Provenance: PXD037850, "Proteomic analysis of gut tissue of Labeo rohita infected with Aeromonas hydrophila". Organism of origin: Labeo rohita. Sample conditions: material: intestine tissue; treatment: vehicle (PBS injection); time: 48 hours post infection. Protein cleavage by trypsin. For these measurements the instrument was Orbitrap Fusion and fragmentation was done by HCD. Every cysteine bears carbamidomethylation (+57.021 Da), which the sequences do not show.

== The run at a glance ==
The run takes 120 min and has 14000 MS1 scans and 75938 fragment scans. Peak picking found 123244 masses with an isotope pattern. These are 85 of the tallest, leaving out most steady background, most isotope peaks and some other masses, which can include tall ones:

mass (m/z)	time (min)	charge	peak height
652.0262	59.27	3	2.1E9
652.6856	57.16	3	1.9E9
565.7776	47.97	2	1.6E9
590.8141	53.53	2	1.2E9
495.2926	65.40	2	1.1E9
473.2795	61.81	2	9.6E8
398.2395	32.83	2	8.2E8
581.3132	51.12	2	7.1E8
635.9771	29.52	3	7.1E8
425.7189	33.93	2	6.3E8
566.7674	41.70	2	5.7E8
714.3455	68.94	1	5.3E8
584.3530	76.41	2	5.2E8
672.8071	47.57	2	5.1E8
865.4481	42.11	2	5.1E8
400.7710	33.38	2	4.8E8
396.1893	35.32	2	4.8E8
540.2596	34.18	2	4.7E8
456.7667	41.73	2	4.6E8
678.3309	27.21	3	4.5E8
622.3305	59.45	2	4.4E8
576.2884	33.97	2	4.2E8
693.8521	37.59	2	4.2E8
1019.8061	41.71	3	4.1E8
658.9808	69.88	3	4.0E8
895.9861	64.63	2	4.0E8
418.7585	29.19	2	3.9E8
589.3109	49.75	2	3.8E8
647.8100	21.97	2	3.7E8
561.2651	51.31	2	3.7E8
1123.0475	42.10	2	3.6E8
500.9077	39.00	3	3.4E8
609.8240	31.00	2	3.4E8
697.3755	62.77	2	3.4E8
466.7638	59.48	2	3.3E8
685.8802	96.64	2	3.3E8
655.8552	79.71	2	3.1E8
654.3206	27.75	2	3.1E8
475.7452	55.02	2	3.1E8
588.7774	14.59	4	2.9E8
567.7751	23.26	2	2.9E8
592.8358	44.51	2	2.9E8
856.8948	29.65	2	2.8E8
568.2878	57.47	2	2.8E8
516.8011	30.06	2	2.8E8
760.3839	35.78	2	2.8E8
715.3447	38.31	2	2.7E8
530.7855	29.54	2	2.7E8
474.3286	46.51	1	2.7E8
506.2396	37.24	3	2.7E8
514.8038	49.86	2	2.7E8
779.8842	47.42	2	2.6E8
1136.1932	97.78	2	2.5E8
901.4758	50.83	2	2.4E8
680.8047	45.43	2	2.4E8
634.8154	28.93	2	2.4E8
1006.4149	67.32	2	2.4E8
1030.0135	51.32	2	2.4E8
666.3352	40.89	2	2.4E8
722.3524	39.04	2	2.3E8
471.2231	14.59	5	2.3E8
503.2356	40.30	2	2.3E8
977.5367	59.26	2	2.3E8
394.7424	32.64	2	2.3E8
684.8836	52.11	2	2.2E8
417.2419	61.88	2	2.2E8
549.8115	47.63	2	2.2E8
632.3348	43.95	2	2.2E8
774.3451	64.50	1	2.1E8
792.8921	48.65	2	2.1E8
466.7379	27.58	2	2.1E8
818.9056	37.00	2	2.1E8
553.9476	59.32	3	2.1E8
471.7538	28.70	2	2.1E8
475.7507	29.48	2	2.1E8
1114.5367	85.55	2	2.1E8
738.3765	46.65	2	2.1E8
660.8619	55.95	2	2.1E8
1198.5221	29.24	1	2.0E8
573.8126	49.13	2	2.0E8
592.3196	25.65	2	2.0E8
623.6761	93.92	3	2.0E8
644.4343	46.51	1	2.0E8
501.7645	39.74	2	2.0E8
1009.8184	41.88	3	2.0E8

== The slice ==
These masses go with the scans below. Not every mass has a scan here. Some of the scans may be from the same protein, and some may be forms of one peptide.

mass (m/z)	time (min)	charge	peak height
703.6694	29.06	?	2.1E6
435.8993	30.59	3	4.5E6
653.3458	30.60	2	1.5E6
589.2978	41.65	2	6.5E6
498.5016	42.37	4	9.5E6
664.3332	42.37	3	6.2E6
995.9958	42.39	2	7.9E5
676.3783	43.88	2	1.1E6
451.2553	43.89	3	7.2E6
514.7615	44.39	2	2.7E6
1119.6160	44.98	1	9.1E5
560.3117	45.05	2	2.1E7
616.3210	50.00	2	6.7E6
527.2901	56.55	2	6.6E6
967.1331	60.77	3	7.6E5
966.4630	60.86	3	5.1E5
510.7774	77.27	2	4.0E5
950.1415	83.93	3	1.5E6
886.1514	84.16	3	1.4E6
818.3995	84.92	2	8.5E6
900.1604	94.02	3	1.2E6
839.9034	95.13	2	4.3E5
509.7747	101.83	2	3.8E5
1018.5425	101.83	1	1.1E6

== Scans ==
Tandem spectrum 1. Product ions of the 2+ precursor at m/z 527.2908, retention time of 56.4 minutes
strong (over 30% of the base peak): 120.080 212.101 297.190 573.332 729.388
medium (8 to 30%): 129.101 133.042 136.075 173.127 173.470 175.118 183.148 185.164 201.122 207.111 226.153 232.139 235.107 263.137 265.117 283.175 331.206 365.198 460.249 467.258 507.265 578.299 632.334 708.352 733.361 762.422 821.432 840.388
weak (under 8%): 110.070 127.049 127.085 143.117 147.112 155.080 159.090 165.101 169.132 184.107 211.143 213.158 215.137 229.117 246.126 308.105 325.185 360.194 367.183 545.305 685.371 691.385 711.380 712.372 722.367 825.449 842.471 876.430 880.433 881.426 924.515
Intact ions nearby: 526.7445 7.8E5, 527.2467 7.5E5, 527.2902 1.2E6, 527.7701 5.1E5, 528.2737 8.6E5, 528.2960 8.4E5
Matches:
1. GGPLPSGPKPF, firm
From: Adenylyl cyclase-associated protein (H4Q32_006205, A0ABQ8LQF4)
Annotation: 263.137 -> y2, 545.305 -> y5, 632.334 -> y6, 729.388 -> y7, 365.198 -> y7²⁺, 842.471 -> y8, 212.101 -> b3, 325.185 -> b4, 711.380 -> y7-H2O, 825.449 -> y8-NH3, 184.107 -> a3, 297.190 -> a4, 283.175 -> GPK internal, 467.258 -> PSGPK internal, 120.080 -> immonium F

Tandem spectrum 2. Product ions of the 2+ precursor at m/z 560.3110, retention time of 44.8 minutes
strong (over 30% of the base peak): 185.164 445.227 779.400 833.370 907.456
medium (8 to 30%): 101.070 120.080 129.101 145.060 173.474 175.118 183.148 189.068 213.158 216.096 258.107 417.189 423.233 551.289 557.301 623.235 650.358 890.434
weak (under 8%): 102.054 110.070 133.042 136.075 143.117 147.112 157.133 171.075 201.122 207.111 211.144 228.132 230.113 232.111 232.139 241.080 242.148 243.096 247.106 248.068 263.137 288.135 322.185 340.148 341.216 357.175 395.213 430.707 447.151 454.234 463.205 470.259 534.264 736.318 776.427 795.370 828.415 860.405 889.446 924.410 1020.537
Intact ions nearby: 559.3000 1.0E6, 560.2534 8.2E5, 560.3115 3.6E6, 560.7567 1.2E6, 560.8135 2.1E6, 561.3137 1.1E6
Matches:
1. VIQEVQTFR, firm
From: Adenylyl cyclase-associated protein (H4Q32_006205, A0ABQ8LQF4)
Annotation: 175.118 -> y1, 322.185 -> y2, 423.233 -> y3, 551.289 -> y4, 650.358 -> y5, 779.400 -> y6, 907.456 -> y7, 454.234 -> y7²⁺, 1020.537 -> y8, 213.158 -> b2, 341.216 -> b3, 470.259 -> b4, 534.264 -> y4-NH3, 889.446 -> y7-H2O, 890.434 -> y7-NH3, 445.227 -> y7-H2O²⁺, 185.164 -> a2, 228.132 -> VQ internal, 230.113 -> QT internal, 242.148 -> IQ internal, 258.107 -> QE internal, 357.175 -> QEV internal, 101.070 -> immonium Q, 102.054 -> immonium E, 120.080 -> immonium F

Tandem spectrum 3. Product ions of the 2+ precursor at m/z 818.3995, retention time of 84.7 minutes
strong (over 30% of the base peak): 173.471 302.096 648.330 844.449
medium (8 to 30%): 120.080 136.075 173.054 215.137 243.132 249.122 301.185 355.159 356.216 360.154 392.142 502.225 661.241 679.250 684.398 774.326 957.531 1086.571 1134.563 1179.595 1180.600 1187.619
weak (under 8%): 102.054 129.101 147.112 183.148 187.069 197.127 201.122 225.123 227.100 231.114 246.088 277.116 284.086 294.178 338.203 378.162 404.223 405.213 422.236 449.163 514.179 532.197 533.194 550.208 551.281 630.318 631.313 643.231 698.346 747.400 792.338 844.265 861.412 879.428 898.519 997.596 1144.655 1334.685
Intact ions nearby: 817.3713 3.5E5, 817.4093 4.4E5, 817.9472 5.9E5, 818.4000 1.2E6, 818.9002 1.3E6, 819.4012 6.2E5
Matches:
1. DGEFTELPVPEQFK, firm
From: Adenylyl cyclase-associated protein (H4Q32_006205, A0ABQ8LQF4)
Annotation: 147.112 -> y1, 294.178 -> y2, 422.236 -> y3, 551.281 -> y4, 648.330 -> y5, 747.400 -> y6, 844.449 -> y7, 957.531 -> y8, 1086.571 -> y9, 1187.619 -> y10, 1334.685 -> y11, 173.054 -> b2, 302.096 -> b3, 449.163 -> b4, 550.208 -> b5, 679.250 -> b6, 792.338 -> b7, 129.101 -> y1-H2O, 404.223 -> y3-H2O, 405.213 -> y3-NH3, 630.318 -> y5-H2O, 284.086 -> b3-H2O, 532.197 -> b5-H2O, 661.241 -> b6-H2O, 774.326 -> b7-H2O, 187.069 -> GE internal, 197.127 -> PV internal, 215.137 -> EL-CO internal, 225.123 -> EL-H2O internal, 227.100 -> PE internal, 243.132 -> EL internal, 249.122 -> FT internal, 277.116 -> EF internal, 355.159 -> PEQ internal, 360.154 -> EFT-H2O internal, 378.162 -> EFT internal, 502.225 -> PEQF internal, 698.346 -> PVPEQF internal, 102.054 -> immonium E, 120.080 -> immonium F

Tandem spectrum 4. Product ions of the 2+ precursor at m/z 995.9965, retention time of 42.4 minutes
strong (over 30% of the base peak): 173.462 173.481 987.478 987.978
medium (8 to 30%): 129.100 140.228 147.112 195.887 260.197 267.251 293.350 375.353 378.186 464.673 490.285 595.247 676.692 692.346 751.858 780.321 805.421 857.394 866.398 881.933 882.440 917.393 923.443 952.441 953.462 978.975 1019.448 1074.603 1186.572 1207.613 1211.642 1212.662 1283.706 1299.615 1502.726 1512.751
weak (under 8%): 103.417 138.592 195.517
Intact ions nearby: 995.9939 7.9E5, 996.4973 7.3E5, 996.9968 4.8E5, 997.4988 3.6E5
Matches:
1. VENHDNAHGLVISDTELK, firm
From: Adenylyl cyclase-associated protein (H4Q32_006205, A0ABQ8LQF4)
Annotation: 147.112 -> y1, 260.197 -> y2, 490.285 -> y4, 692.346 -> y6, 805.421 -> y7, 1074.603 -> y10, 1211.642 -> y11, 881.933 -> y16²⁺, 595.247 -> b5, 780.321 -> b7, 917.393 -> b8, 1186.572 -> b11, 866.398 -> b16²⁺, 129.100 -> y1-H2O, 857.394 -> b16-H2O²⁺, 987.478 -> parent-NH3²⁺, 882.440 -> y16²⁺+i, 987.978 -> parent-NH3²⁺+i

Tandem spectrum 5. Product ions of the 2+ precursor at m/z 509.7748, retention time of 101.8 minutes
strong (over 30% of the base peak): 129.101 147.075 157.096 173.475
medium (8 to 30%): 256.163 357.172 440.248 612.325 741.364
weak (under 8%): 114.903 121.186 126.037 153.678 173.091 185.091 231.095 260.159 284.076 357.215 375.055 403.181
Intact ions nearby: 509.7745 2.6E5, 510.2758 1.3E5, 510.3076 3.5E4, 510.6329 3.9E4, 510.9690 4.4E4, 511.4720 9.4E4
Matches:
1. (carb)-LVTTATEIAG, good
From: Adenylyl cyclase-associated protein (H4Q32_006205, A0ABQ8LQF4)
Annotation: 147.075 -> y2, 260.159 -> y3, 157.096 -> b1, 256.163 -> b2, 440.248 -> b4-H2O, 612.325 -> b6-H2O, 129.101 -> a1, 173.091 -> TA internal, 231.095 -> TE internal, 403.181 -> TATE internal

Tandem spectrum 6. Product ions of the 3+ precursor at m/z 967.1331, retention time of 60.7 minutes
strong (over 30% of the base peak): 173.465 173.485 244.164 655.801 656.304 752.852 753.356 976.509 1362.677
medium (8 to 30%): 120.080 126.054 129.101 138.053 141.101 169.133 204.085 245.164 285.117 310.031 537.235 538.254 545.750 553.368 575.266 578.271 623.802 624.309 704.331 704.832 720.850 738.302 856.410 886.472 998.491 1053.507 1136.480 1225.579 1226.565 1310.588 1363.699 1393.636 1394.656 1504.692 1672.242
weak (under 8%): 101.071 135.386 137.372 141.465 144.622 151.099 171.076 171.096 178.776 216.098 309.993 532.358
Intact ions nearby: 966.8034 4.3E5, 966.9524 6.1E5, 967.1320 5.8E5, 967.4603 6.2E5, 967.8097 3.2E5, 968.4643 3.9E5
Matches:
1. TGPVASASGGAPSGGAPAPPPP(ox)GPPPPMDFDK selected as M+2, tentative
2. TGPVASASGGAPSGGAPAPPPPGPPPPM(ox)DFDK selected as M+2, speculative
Same sequence; the site is what is uncertain.
From: Adenylyl cyclase-associated protein (H4Q32_006205, A0ABQ8LQF4), if the peptide is right
Annotation (top candidate): 1310.588 -> y12, 655.801 -> y12²⁺, 704.331 -> y13²⁺, 1504.692 -> y14, 752.852 -> y14²⁺, 856.410 -> b11, 1225.579 -> b16, 1393.636 -> b18, 129.101 -> y1-H2O, 120.080 -> immonium F, 656.304 -> y12²⁺+i, 704.832 -> y13²⁺+i, 753.356 -> y14²⁺+i

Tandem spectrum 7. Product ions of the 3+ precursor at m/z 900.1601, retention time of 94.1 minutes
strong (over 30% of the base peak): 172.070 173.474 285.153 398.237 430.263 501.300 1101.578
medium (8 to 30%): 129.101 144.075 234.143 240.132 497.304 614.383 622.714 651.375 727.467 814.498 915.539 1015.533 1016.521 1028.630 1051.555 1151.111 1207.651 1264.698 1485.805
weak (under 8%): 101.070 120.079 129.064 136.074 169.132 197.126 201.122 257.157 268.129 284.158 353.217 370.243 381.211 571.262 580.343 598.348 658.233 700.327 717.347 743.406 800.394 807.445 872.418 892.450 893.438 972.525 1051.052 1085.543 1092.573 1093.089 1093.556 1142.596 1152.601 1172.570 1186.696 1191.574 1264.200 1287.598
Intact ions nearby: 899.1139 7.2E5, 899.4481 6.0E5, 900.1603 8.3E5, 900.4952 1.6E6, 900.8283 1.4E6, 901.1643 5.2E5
Matches:
1. (carb)-QLLVTASNSQKPSDSALTSLLAPVSK, good
From: Adenylyl cyclase-associated protein (H4Q32_006205, A0ABQ8LQF4)
Annotation: 234.143 -> y2, 430.263 -> y4, 501.300 -> y5, 614.383 -> y6, 727.467 -> y7, 814.498 -> y8, 915.539 -> y9, 1028.630 -> y10, 1186.696 -> y12, 1485.805 -> y15, 743.406 -> y15²⁺, 807.445 -> y16²⁺, 1015.533 -> y20²⁺, 1051.052 -> y21²⁺, 1101.578 -> y22²⁺, 1151.111 -> y23²⁺, 1207.651 -> y24²⁺, 1264.200 -> y25²⁺, 172.070 -> b1, 285.153 -> b2, 398.237 -> b3, 497.304 -> b4, 598.348 -> b5, 1085.543 -> b10, 800.394 -> b15²⁺, 892.450 -> b17²⁺, 129.101 -> y1-H2O, 1092.573 -> y22-H2O²⁺, 1142.596 -> y23-NH3²⁺, 268.129 -> b2-NH3, 381.211 -> b3-NH3, 580.343 -> b5-H2O, 144.075 -> a1, 257.157 -> a2, 370.243 -> a3, 169.132 -> PV-CO internal, 197.126 -> PV internal, 201.122 -> VT internal, 284.158 -> PVS internal, 101.070 -> immonium Q, 1051.555 -> y21²⁺+i, 1264.698 -> y25²⁺+i

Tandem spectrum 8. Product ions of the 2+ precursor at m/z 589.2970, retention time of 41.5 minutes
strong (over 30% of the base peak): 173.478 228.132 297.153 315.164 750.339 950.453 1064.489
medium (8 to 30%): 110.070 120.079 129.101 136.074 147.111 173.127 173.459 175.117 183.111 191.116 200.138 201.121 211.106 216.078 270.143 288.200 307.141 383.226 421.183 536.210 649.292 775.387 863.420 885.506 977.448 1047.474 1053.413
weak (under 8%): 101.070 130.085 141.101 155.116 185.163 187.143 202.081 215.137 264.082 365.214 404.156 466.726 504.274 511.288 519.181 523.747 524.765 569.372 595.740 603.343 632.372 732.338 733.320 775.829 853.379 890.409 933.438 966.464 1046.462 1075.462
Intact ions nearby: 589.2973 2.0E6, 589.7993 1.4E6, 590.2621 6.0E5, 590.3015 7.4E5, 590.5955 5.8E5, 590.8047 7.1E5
Matches:
1. INSITLDNCK, firm
From: Adenylyl cyclase-associated protein (H4Q32_006205, A0ABQ8LQF4)
Annotation: 147.111 -> y1, 307.141 -> y2, 421.183 -> y3, 536.210 -> y4, 649.292 -> y5, 750.339 -> y6, 863.420 -> y7, 950.453 -> y8, 1064.489 -> y9, 228.132 -> b2, 315.164 -> b3, 129.101 -> y1-H2O, 130.085 -> y1-NH3, 404.156 -> y3-NH3, 519.181 -> y4-NH3, 466.726 -> y8-H2O²⁺, 1047.474 -> y9-NH3, 523.747 -> y9-H2O²⁺, 211.106 -> b2-NH3, 297.153 -> b3-H2O, 511.288 -> b5-H2O, 200.138 -> a2, 173.127 -> SI-CO internal, 183.111 -> SI-H2O internal, 187.143 -> IT-CO internal, 201.121 -> SI internal, 202.081 -> NS internal, 215.137 -> IT internal

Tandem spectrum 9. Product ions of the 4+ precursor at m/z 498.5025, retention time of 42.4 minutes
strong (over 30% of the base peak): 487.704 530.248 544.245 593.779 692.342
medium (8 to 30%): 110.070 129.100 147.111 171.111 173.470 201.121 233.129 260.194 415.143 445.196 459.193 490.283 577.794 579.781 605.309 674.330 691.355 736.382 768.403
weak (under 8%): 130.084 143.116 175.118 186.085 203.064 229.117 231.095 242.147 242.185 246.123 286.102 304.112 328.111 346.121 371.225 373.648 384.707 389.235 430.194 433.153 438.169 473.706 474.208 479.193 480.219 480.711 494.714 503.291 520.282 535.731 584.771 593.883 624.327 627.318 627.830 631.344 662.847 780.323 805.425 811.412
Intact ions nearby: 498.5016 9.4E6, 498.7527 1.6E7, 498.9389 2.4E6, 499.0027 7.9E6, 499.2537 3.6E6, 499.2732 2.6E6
Same neutral mass as scan 4, in a different charge state and at about the same time. Shared peaks include that scan's b7, y1, y2, y4, y6 and y7.
Matches:
1. VENHDNAHGLVISDTELK, firm
From: Adenylyl cyclase-associated protein (H4Q32_006205, A0ABQ8LQF4)
Annotation: 147.111 -> y1, 260.194 -> y2, 389.235 -> y3, 490.283 -> y4, 605.309 -> y5, 692.342 -> y6, 805.425 -> y7, 229.117 -> b2, 480.219 -> b4, 780.323 -> b7, 459.193 -> b8²⁺, 487.704 -> b9²⁺, 544.245 -> b10²⁺, 593.779 -> b11²⁺, 129.100 -> y1-H2O, 130.084 -> y1-NH3, 242.185 -> y2-H2O, 371.225 -> y3-H2O, 674.330 -> y6-H2O, 479.193 -> b9-NH3²⁺, 535.731 -> b10-NH3²⁺, 584.771 -> b11-H2O²⁺, 201.121 -> a2, 186.085 -> NA internal, 203.064 -> SD internal, 231.095 -> TE internal, 286.102 -> SDT-H2O internal, 304.112 -> SDT internal, 328.111 -> DTE-H2O internal, 346.121 -> DTE internal, 433.153 -> SDTE internal, 438.169 -> HDNA internal, 110.070 -> immonium H
Another precursor seems to contribute: LGAVDATVHQGLASR (3+), giving 171.111 -> b2, 175.118 -> y1, 242.147 -> b3, 503.291 -> y5, 631.344 -> y6, 768.403 -> y7

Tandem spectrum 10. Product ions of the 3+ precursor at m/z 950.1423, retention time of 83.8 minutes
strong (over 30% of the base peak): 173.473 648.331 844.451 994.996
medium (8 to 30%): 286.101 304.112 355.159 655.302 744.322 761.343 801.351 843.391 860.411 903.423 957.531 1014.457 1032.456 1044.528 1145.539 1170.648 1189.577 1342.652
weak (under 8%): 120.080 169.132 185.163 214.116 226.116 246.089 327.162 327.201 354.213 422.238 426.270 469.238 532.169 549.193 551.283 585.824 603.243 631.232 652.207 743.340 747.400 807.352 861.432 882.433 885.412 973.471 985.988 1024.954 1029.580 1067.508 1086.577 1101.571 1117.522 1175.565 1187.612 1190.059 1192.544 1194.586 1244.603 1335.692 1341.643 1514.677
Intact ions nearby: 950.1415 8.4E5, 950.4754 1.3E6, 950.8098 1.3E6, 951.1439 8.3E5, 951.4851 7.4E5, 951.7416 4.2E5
Compared with scan 3, the neutral mass is about 1212.62 Da heavier. The peaks in common include that scan's y3, y4, y5, y6, y7, y8, y9 and y10.
Matches:
1. SSEMNVLVPQKDGEFTELPVPEQFK, firm
From: Adenylyl cyclase-associated protein (H4Q32_006205, A0ABQ8LQF4)
Annotation: 422.238 -> y3, 551.283 -> y4, 648.331 -> y5, 747.400 -> y6, 844.451 -> y7, 957.531 -> y8, 1086.577 -> y9, 1187.612 -> y10, 882.433 -> y15²⁺, 994.996 -> y17²⁺, 1044.528 -> y18²⁺, 304.112 -> b3, 549.193 -> b5, 761.343 -> b7, 860.411 -> b8, 985.988 -> y17-H2O²⁺, 286.101 -> b3-H2O, 532.169 -> b5-NH3, 631.232 -> b6-NH3, 743.340 -> b7-H2O, 744.322 -> b7-NH3, 843.391 -> b8-NH3, 1067.508 -> b10-H2O, 1342.652 -> b24-H2O²⁺, 214.116 -> NV internal, 226.116 -> PQ internal, 246.089 -> MN internal, 327.201 -> NVL internal, 354.213 -> PQK internal, 355.159 -> PEQ internal, 426.270 -> NVLV internal, 469.238 -> PQKD internal, 655.302 -> PQKDGE internal, 120.080 -> immonium F

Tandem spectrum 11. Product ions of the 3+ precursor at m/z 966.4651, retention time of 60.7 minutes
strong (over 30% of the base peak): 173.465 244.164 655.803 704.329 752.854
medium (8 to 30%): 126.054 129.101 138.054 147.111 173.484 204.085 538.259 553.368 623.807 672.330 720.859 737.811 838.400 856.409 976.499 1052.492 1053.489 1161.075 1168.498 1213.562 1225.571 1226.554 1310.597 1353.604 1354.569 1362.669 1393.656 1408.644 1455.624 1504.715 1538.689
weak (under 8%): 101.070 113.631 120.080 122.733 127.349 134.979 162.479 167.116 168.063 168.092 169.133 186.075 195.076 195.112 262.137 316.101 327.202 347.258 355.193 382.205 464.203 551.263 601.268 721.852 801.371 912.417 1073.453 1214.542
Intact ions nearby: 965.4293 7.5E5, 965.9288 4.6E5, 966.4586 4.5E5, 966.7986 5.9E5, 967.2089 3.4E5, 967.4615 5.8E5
Matches:
1. TGPVASASGGAPSGGAPAPPPPGPPPPM(ox)DFDK, good
From: Adenylyl cyclase-associated protein (H4Q32_006205, A0ABQ8LQF4)
Annotation: 147.111 -> y1, 262.137 -> y2, 1310.597 -> y12, 655.803 -> y12²⁺, 704.329 -> y13²⁺, 1504.715 -> y14, 752.854 -> y14²⁺, 355.193 -> b4, 856.409 -> b11, 1225.571 -> b16, 1393.656 -> b18, 129.101 -> y1-H2O, 801.371 -> y7-CH4SO, 1052.492 -> y10-CH4SO, 623.807 -> y12-CH4SO²⁺, 672.330 -> y13-CH4SO²⁺, 720.859 -> y14-CH4SO²⁺, 838.400 -> b11-H2O, 327.202 -> a4, 120.080 -> immonium F

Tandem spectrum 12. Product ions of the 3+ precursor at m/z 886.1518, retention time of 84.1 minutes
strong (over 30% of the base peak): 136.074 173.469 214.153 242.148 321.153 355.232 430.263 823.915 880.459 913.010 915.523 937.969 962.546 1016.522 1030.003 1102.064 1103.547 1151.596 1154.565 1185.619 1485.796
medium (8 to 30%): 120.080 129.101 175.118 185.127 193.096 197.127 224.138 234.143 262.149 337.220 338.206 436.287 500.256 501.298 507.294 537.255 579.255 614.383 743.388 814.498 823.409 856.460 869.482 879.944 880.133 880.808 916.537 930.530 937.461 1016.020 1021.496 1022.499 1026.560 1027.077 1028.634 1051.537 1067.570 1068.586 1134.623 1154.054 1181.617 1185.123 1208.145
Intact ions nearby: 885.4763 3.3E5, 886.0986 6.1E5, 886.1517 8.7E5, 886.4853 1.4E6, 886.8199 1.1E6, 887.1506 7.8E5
Against scan 7, the neutral mass is about 42.02 Da lighter. The peaks in common include that scan's y2, y4, y5, y6, y8, y10 and y15.
Matches:
1. QLLVTASN(deam)SQKPSDSALTSLLAPVSK, fair
2. QLLVTASNSQ(deam)KPSDSALTSLLAPVSK, speculative
Same sequence; the site is what is uncertain.
From: Adenylyl cyclase-associated protein (H4Q32_006205, A0ABQ8LQF4)
Annotation (top candidate): 234.143 -> y2, 430.263 -> y4, 501.298 -> y5, 614.383 -> y6, 814.498 -> y8, 1028.634 -> y10, 1485.796 -> y15, 1016.020 -> y20²⁺, 1051.537 -> y21²⁺, 1102.064 -> y22²⁺, 1151.596 -> y23²⁺, 1208.145 -> y24²⁺, 242.148 -> b2, 355.232 -> b3, 129.101 -> y1-H2O, 224.138 -> b2-H2O, 337.220 -> b3-H2O, 338.206 -> b3-NH3, 436.287 -> b4-H2O, 214.153 -> a2, 880.133 -> parent-H2O³⁺, 880.459 -> parent-NH3³⁺, 1016.522 -> y20²⁺+i

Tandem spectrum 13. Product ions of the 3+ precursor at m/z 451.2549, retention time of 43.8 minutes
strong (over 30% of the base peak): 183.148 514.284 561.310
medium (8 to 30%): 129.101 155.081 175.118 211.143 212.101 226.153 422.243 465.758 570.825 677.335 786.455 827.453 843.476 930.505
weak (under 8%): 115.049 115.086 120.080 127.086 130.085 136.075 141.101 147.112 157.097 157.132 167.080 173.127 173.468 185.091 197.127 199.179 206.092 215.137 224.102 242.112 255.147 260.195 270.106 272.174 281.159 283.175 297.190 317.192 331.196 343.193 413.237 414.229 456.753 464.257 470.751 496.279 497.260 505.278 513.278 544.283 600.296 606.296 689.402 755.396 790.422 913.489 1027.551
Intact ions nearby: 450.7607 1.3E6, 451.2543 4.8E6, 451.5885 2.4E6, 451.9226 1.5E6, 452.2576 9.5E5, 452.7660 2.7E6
Compared with scan 1, this peptide measures about 298.18 Da heavier. Shared peaks include that scan's b3. Moved by the same mass, divided by the ion's charge: that scan's y2 to 561.310 (y5 here), y5 to 843.476 (y8 here), y6 to 930.505 (y9 here), y7 to 1027.551 (y10 here), y7²⁺ to 514.284 (y10²⁺ here).
Matches:
1. GGPLPSGPKPFAAR, firm
From: Adenylyl cyclase-associated protein (H4Q32_006205, A0ABQ8LQF4)
Annotation: 175.118 -> y1, 317.192 -> y3, 464.257 -> y4, 561.310 -> y5, 281.159 -> y5²⁺, 689.402 -> y6, 786.455 -> y7, 843.476 -> y8, 930.505 -> y9, 465.758 -> y9²⁺, 1027.551 -> y10, 514.284 -> y10²⁺, 570.825 -> y11²⁺, 413.237 -> y12³⁺, 115.049 -> b2, 212.101 -> b3, 544.283 -> y5-NH3, 913.489 -> y9-NH3, 456.753 -> y9-H2O²⁺, 505.278 -> y10-H2O²⁺, 127.086 -> GP-CO internal, 155.081 -> GP internal, 157.097 -> PS-CO internal, 167.080 -> PS-H2O internal, 183.148 -> PL-CO internal, 185.091 -> PS internal, 211.143 -> PL internal, 224.102 -> PSG-H2O internal, 226.153 -> PK internal, 242.112 -> PSG internal, 283.175 -> GPK internal, 120.080 -> immonium F

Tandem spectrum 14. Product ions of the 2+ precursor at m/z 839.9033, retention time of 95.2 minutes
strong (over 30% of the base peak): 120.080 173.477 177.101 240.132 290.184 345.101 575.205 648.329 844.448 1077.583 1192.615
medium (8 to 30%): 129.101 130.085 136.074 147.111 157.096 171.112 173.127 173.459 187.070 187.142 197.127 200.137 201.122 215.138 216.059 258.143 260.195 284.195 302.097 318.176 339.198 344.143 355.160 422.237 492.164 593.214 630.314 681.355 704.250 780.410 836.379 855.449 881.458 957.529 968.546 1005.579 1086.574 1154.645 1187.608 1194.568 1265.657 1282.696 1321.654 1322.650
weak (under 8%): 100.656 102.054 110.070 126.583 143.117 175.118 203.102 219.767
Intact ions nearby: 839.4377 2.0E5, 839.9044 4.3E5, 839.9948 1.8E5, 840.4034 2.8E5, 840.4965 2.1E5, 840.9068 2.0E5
Compared with scan 3, the neutral mass is about 43.01 Da heavier. The peaks in common include scan 3's y1, y3, y5, y7, y8, y9 and y10. Moved by the same mass: that scan's b2 to 216.059, b3 to 345.101, b4 to 492.164, b5 to 593.214.
Matches:
1. (carb)-DGEFTELPVPEQFK, good
From: Adenylyl cyclase-associated protein (H4Q32_006205, A0ABQ8LQF4)
Annotation: 147.111 -> y1, 422.237 -> y3, 648.329 -> y5, 844.448 -> y7, 957.529 -> y8, 1086.574 -> y9, 1187.608 -> y10, 216.059 -> b2, 345.101 -> b3, 492.164 -> b4, 593.214 -> b5, 129.101 -> y1-H2O, 130.085 -> y1-NH3, 630.314 -> y5-H2O, 575.205 -> b5-H2O, 704.250 -> b6-H2O, 355.160 -> PEQ internal, 102.054 -> immonium E, 120.080 -> immonium F

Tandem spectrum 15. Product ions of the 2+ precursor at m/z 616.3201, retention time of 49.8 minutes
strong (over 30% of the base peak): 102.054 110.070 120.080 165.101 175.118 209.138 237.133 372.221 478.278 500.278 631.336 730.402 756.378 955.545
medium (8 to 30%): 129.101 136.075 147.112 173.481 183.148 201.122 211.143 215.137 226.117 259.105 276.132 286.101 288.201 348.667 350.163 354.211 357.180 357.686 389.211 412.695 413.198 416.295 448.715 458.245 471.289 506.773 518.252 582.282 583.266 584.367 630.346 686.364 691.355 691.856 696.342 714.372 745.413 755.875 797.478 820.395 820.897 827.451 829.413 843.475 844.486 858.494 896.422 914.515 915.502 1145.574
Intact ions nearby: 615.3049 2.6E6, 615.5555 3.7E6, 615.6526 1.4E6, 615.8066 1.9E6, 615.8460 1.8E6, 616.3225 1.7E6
Matches:
1. SSEMNVLVPQK, good
From: Adenylyl cyclase-associated protein (H4Q32_006205, A0ABQ8LQF4)
Annotation: 147.112 -> y1, 372.221 -> y3, 471.289 -> y4, 584.367 -> y5, 797.478 -> y7, 129.101 -> y1-H2O, 354.211 -> y3-H2O, 286.101 -> b3-H2O, 102.054 -> immonium E

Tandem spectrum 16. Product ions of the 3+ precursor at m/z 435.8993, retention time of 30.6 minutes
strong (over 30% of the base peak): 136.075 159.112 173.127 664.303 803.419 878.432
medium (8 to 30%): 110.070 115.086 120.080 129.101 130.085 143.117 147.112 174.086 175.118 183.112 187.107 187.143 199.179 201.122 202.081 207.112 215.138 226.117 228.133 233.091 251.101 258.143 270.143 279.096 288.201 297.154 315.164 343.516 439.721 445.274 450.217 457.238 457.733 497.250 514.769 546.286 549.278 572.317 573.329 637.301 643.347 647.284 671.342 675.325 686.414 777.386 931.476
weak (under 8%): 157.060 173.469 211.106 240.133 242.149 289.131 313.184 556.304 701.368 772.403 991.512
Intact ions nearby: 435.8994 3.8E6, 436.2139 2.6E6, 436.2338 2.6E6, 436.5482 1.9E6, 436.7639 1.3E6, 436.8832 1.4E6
Against scan 8, the neutral mass is about 128.10 Da heavier. Recurring here: that scan's b2, b3 and y1. Moved by the same mass: that scan's y3 to 549.278 (y4 here), y4 to 664.303 (y5 here), y5 to 777.386 (y6 here), y6 to 878.432 (y7 here), y7 to 991.512 (y8 here).
Matches:
1. INSITLDNCKK, firm
From: Adenylyl cyclase-associated protein (H4Q32_006205, A0ABQ8LQF4)
Annotation: 147.112 -> y1, 549.278 -> y4, 664.303 -> y5, 777.386 -> y6, 878.432 -> y7, 439.721 -> y7²⁺, 991.512 -> y8, 228.133 -> b2, 315.164 -> b3, 129.101 -> y1-H2O, 130.085 -> y1-NH3, 211.106 -> b2-NH3, 297.154 -> b3-H2O
Another precursor seems to contribute: YDPQKEEELR (3+), giving 175.118 -> y1, 279.096 -> b2, 288.201 -> y2, 546.286 -> y4, 675.325 -> y5, 803.419 -> y6, 931.476 -> y7

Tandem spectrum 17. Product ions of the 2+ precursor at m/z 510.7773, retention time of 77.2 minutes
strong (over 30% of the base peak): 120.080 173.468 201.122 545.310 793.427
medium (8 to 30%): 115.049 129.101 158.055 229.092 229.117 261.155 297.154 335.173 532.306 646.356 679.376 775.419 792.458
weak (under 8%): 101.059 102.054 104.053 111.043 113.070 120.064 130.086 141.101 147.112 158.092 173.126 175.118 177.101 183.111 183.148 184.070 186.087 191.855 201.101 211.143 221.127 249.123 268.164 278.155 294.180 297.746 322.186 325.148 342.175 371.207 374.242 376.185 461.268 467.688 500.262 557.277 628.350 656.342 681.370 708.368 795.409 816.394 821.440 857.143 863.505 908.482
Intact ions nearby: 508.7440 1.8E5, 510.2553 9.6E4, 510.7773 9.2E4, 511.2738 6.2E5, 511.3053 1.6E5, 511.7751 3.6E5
Matches:
1. (carb)-NALFASINK, good
From: Adenylyl cyclase-associated protein (H4Q32_006205, A0ABQ8LQF4)
Annotation: 147.112 -> y1, 261.155 -> y2, 374.242 -> y3, 461.268 -> y4, 532.306 -> y5, 679.376 -> y6, 792.458 -> y7, 158.055 -> b1, 229.092 -> b2, 342.175 -> b3, 129.101 -> y1-H2O, 130.086 -> y1-NH3, 325.148 -> b3-NH3, 120.080 -> immonium F

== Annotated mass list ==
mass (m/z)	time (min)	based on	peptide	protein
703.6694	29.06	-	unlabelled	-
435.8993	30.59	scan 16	INSITLDNCKK	Adenylyl cyclase-associated protein (A0ABQ8LQF4)
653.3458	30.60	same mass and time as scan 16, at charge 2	INSITLDNCKK	Adenylyl cyclase-associated protein (A0ABQ8LQF4)
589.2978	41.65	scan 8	INSITLDNCK	Adenylyl cyclase-associated protein (A0ABQ8LQF4)
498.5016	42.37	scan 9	VENHDNAHGLVISDTELK	Adenylyl cyclase-associated protein (A0ABQ8LQF4)
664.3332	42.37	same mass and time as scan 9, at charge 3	VENHDNAHGLVISDTELK	Adenylyl cyclase-associated protein (A0ABQ8LQF4)
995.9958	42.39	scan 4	VENHDNAHGLVISDTELK	Adenylyl cyclase-associated protein (A0ABQ8LQF4)
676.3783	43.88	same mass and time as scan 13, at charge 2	GGPLPSGPKPFAAR	Adenylyl cyclase-associated protein (A0ABQ8LQF4)
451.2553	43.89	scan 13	GGPLPSGPKPFAAR	Adenylyl cyclase-associated protein (A0ABQ8LQF4)
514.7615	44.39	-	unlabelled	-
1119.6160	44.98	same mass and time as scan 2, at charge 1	VIQEVQTFR	Adenylyl cyclase-associated protein (A0ABQ8LQF4)
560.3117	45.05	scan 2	VIQEVQTFR	Adenylyl cyclase-associated protein (A0ABQ8LQF4)
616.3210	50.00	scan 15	SSEMNVLVPQK	Adenylyl cyclase-associated protein (A0ABQ8LQF4)
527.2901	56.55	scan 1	GGPLPSGPKPF	Adenylyl cyclase-associated protein (A0ABQ8LQF4)
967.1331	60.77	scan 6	TGPVASASGGAPSGGAPAPPPP(ox)GPPPPMDFDK selected as M+2 (only a guess)	Adenylyl cyclase-associated protein (A0ABQ8LQF4), if the peptide is right
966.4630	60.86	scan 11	TGPVASASGGAPSGGAPAPPPPGPPPPM(ox)DFDK	Adenylyl cyclase-associated protein (A0ABQ8LQF4)
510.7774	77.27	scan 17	(carb)-NALFASINK	Adenylyl cyclase-associated protein (A0ABQ8LQF4)
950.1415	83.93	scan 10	SSEMNVLVPQKDGEFTELPVPEQFK	Adenylyl cyclase-associated protein (A0ABQ8LQF4)
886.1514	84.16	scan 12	QLLVTASN(deam)SQKPSDSALTSLLAPVSK (site uncertain)	Adenylyl cyclase-associated protein (A0ABQ8LQF4)
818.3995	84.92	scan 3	DGEFTELPVPEQFK	Adenylyl cyclase-associated protein (A0ABQ8LQF4)
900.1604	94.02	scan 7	(carb)-QLLVTASNSQKPSDSALTSLLAPVSK	Adenylyl cyclase-associated protein (A0ABQ8LQF4)
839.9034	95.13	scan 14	(carb)-DGEFTELPVPEQFK	Adenylyl cyclase-associated protein (A0ABQ8LQF4)
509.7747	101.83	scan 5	(carb)-LVTTATEIAG	Adenylyl cyclase-associated protein (A0ABQ8LQF4)
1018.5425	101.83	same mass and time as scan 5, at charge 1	(carb)-LVTTATEIAG	Adenylyl cyclase-associated protein (A0ABQ8LQF4)

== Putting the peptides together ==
- Scans 1, 2, 3, 4, 5, 7, 8, 9, 10, 11, 12, 13, 14, 15, 16 and 17: 13 peptides of Adenylyl cyclase-associated protein (H4Q32_006205, A0ABQ8LQF4). These scans cover residues 98-132, 223-254, 266-274, 301-314, 338-355, 374-384, 441-465 and 473-482 of its 482 residues. Scan 6 may belong here too.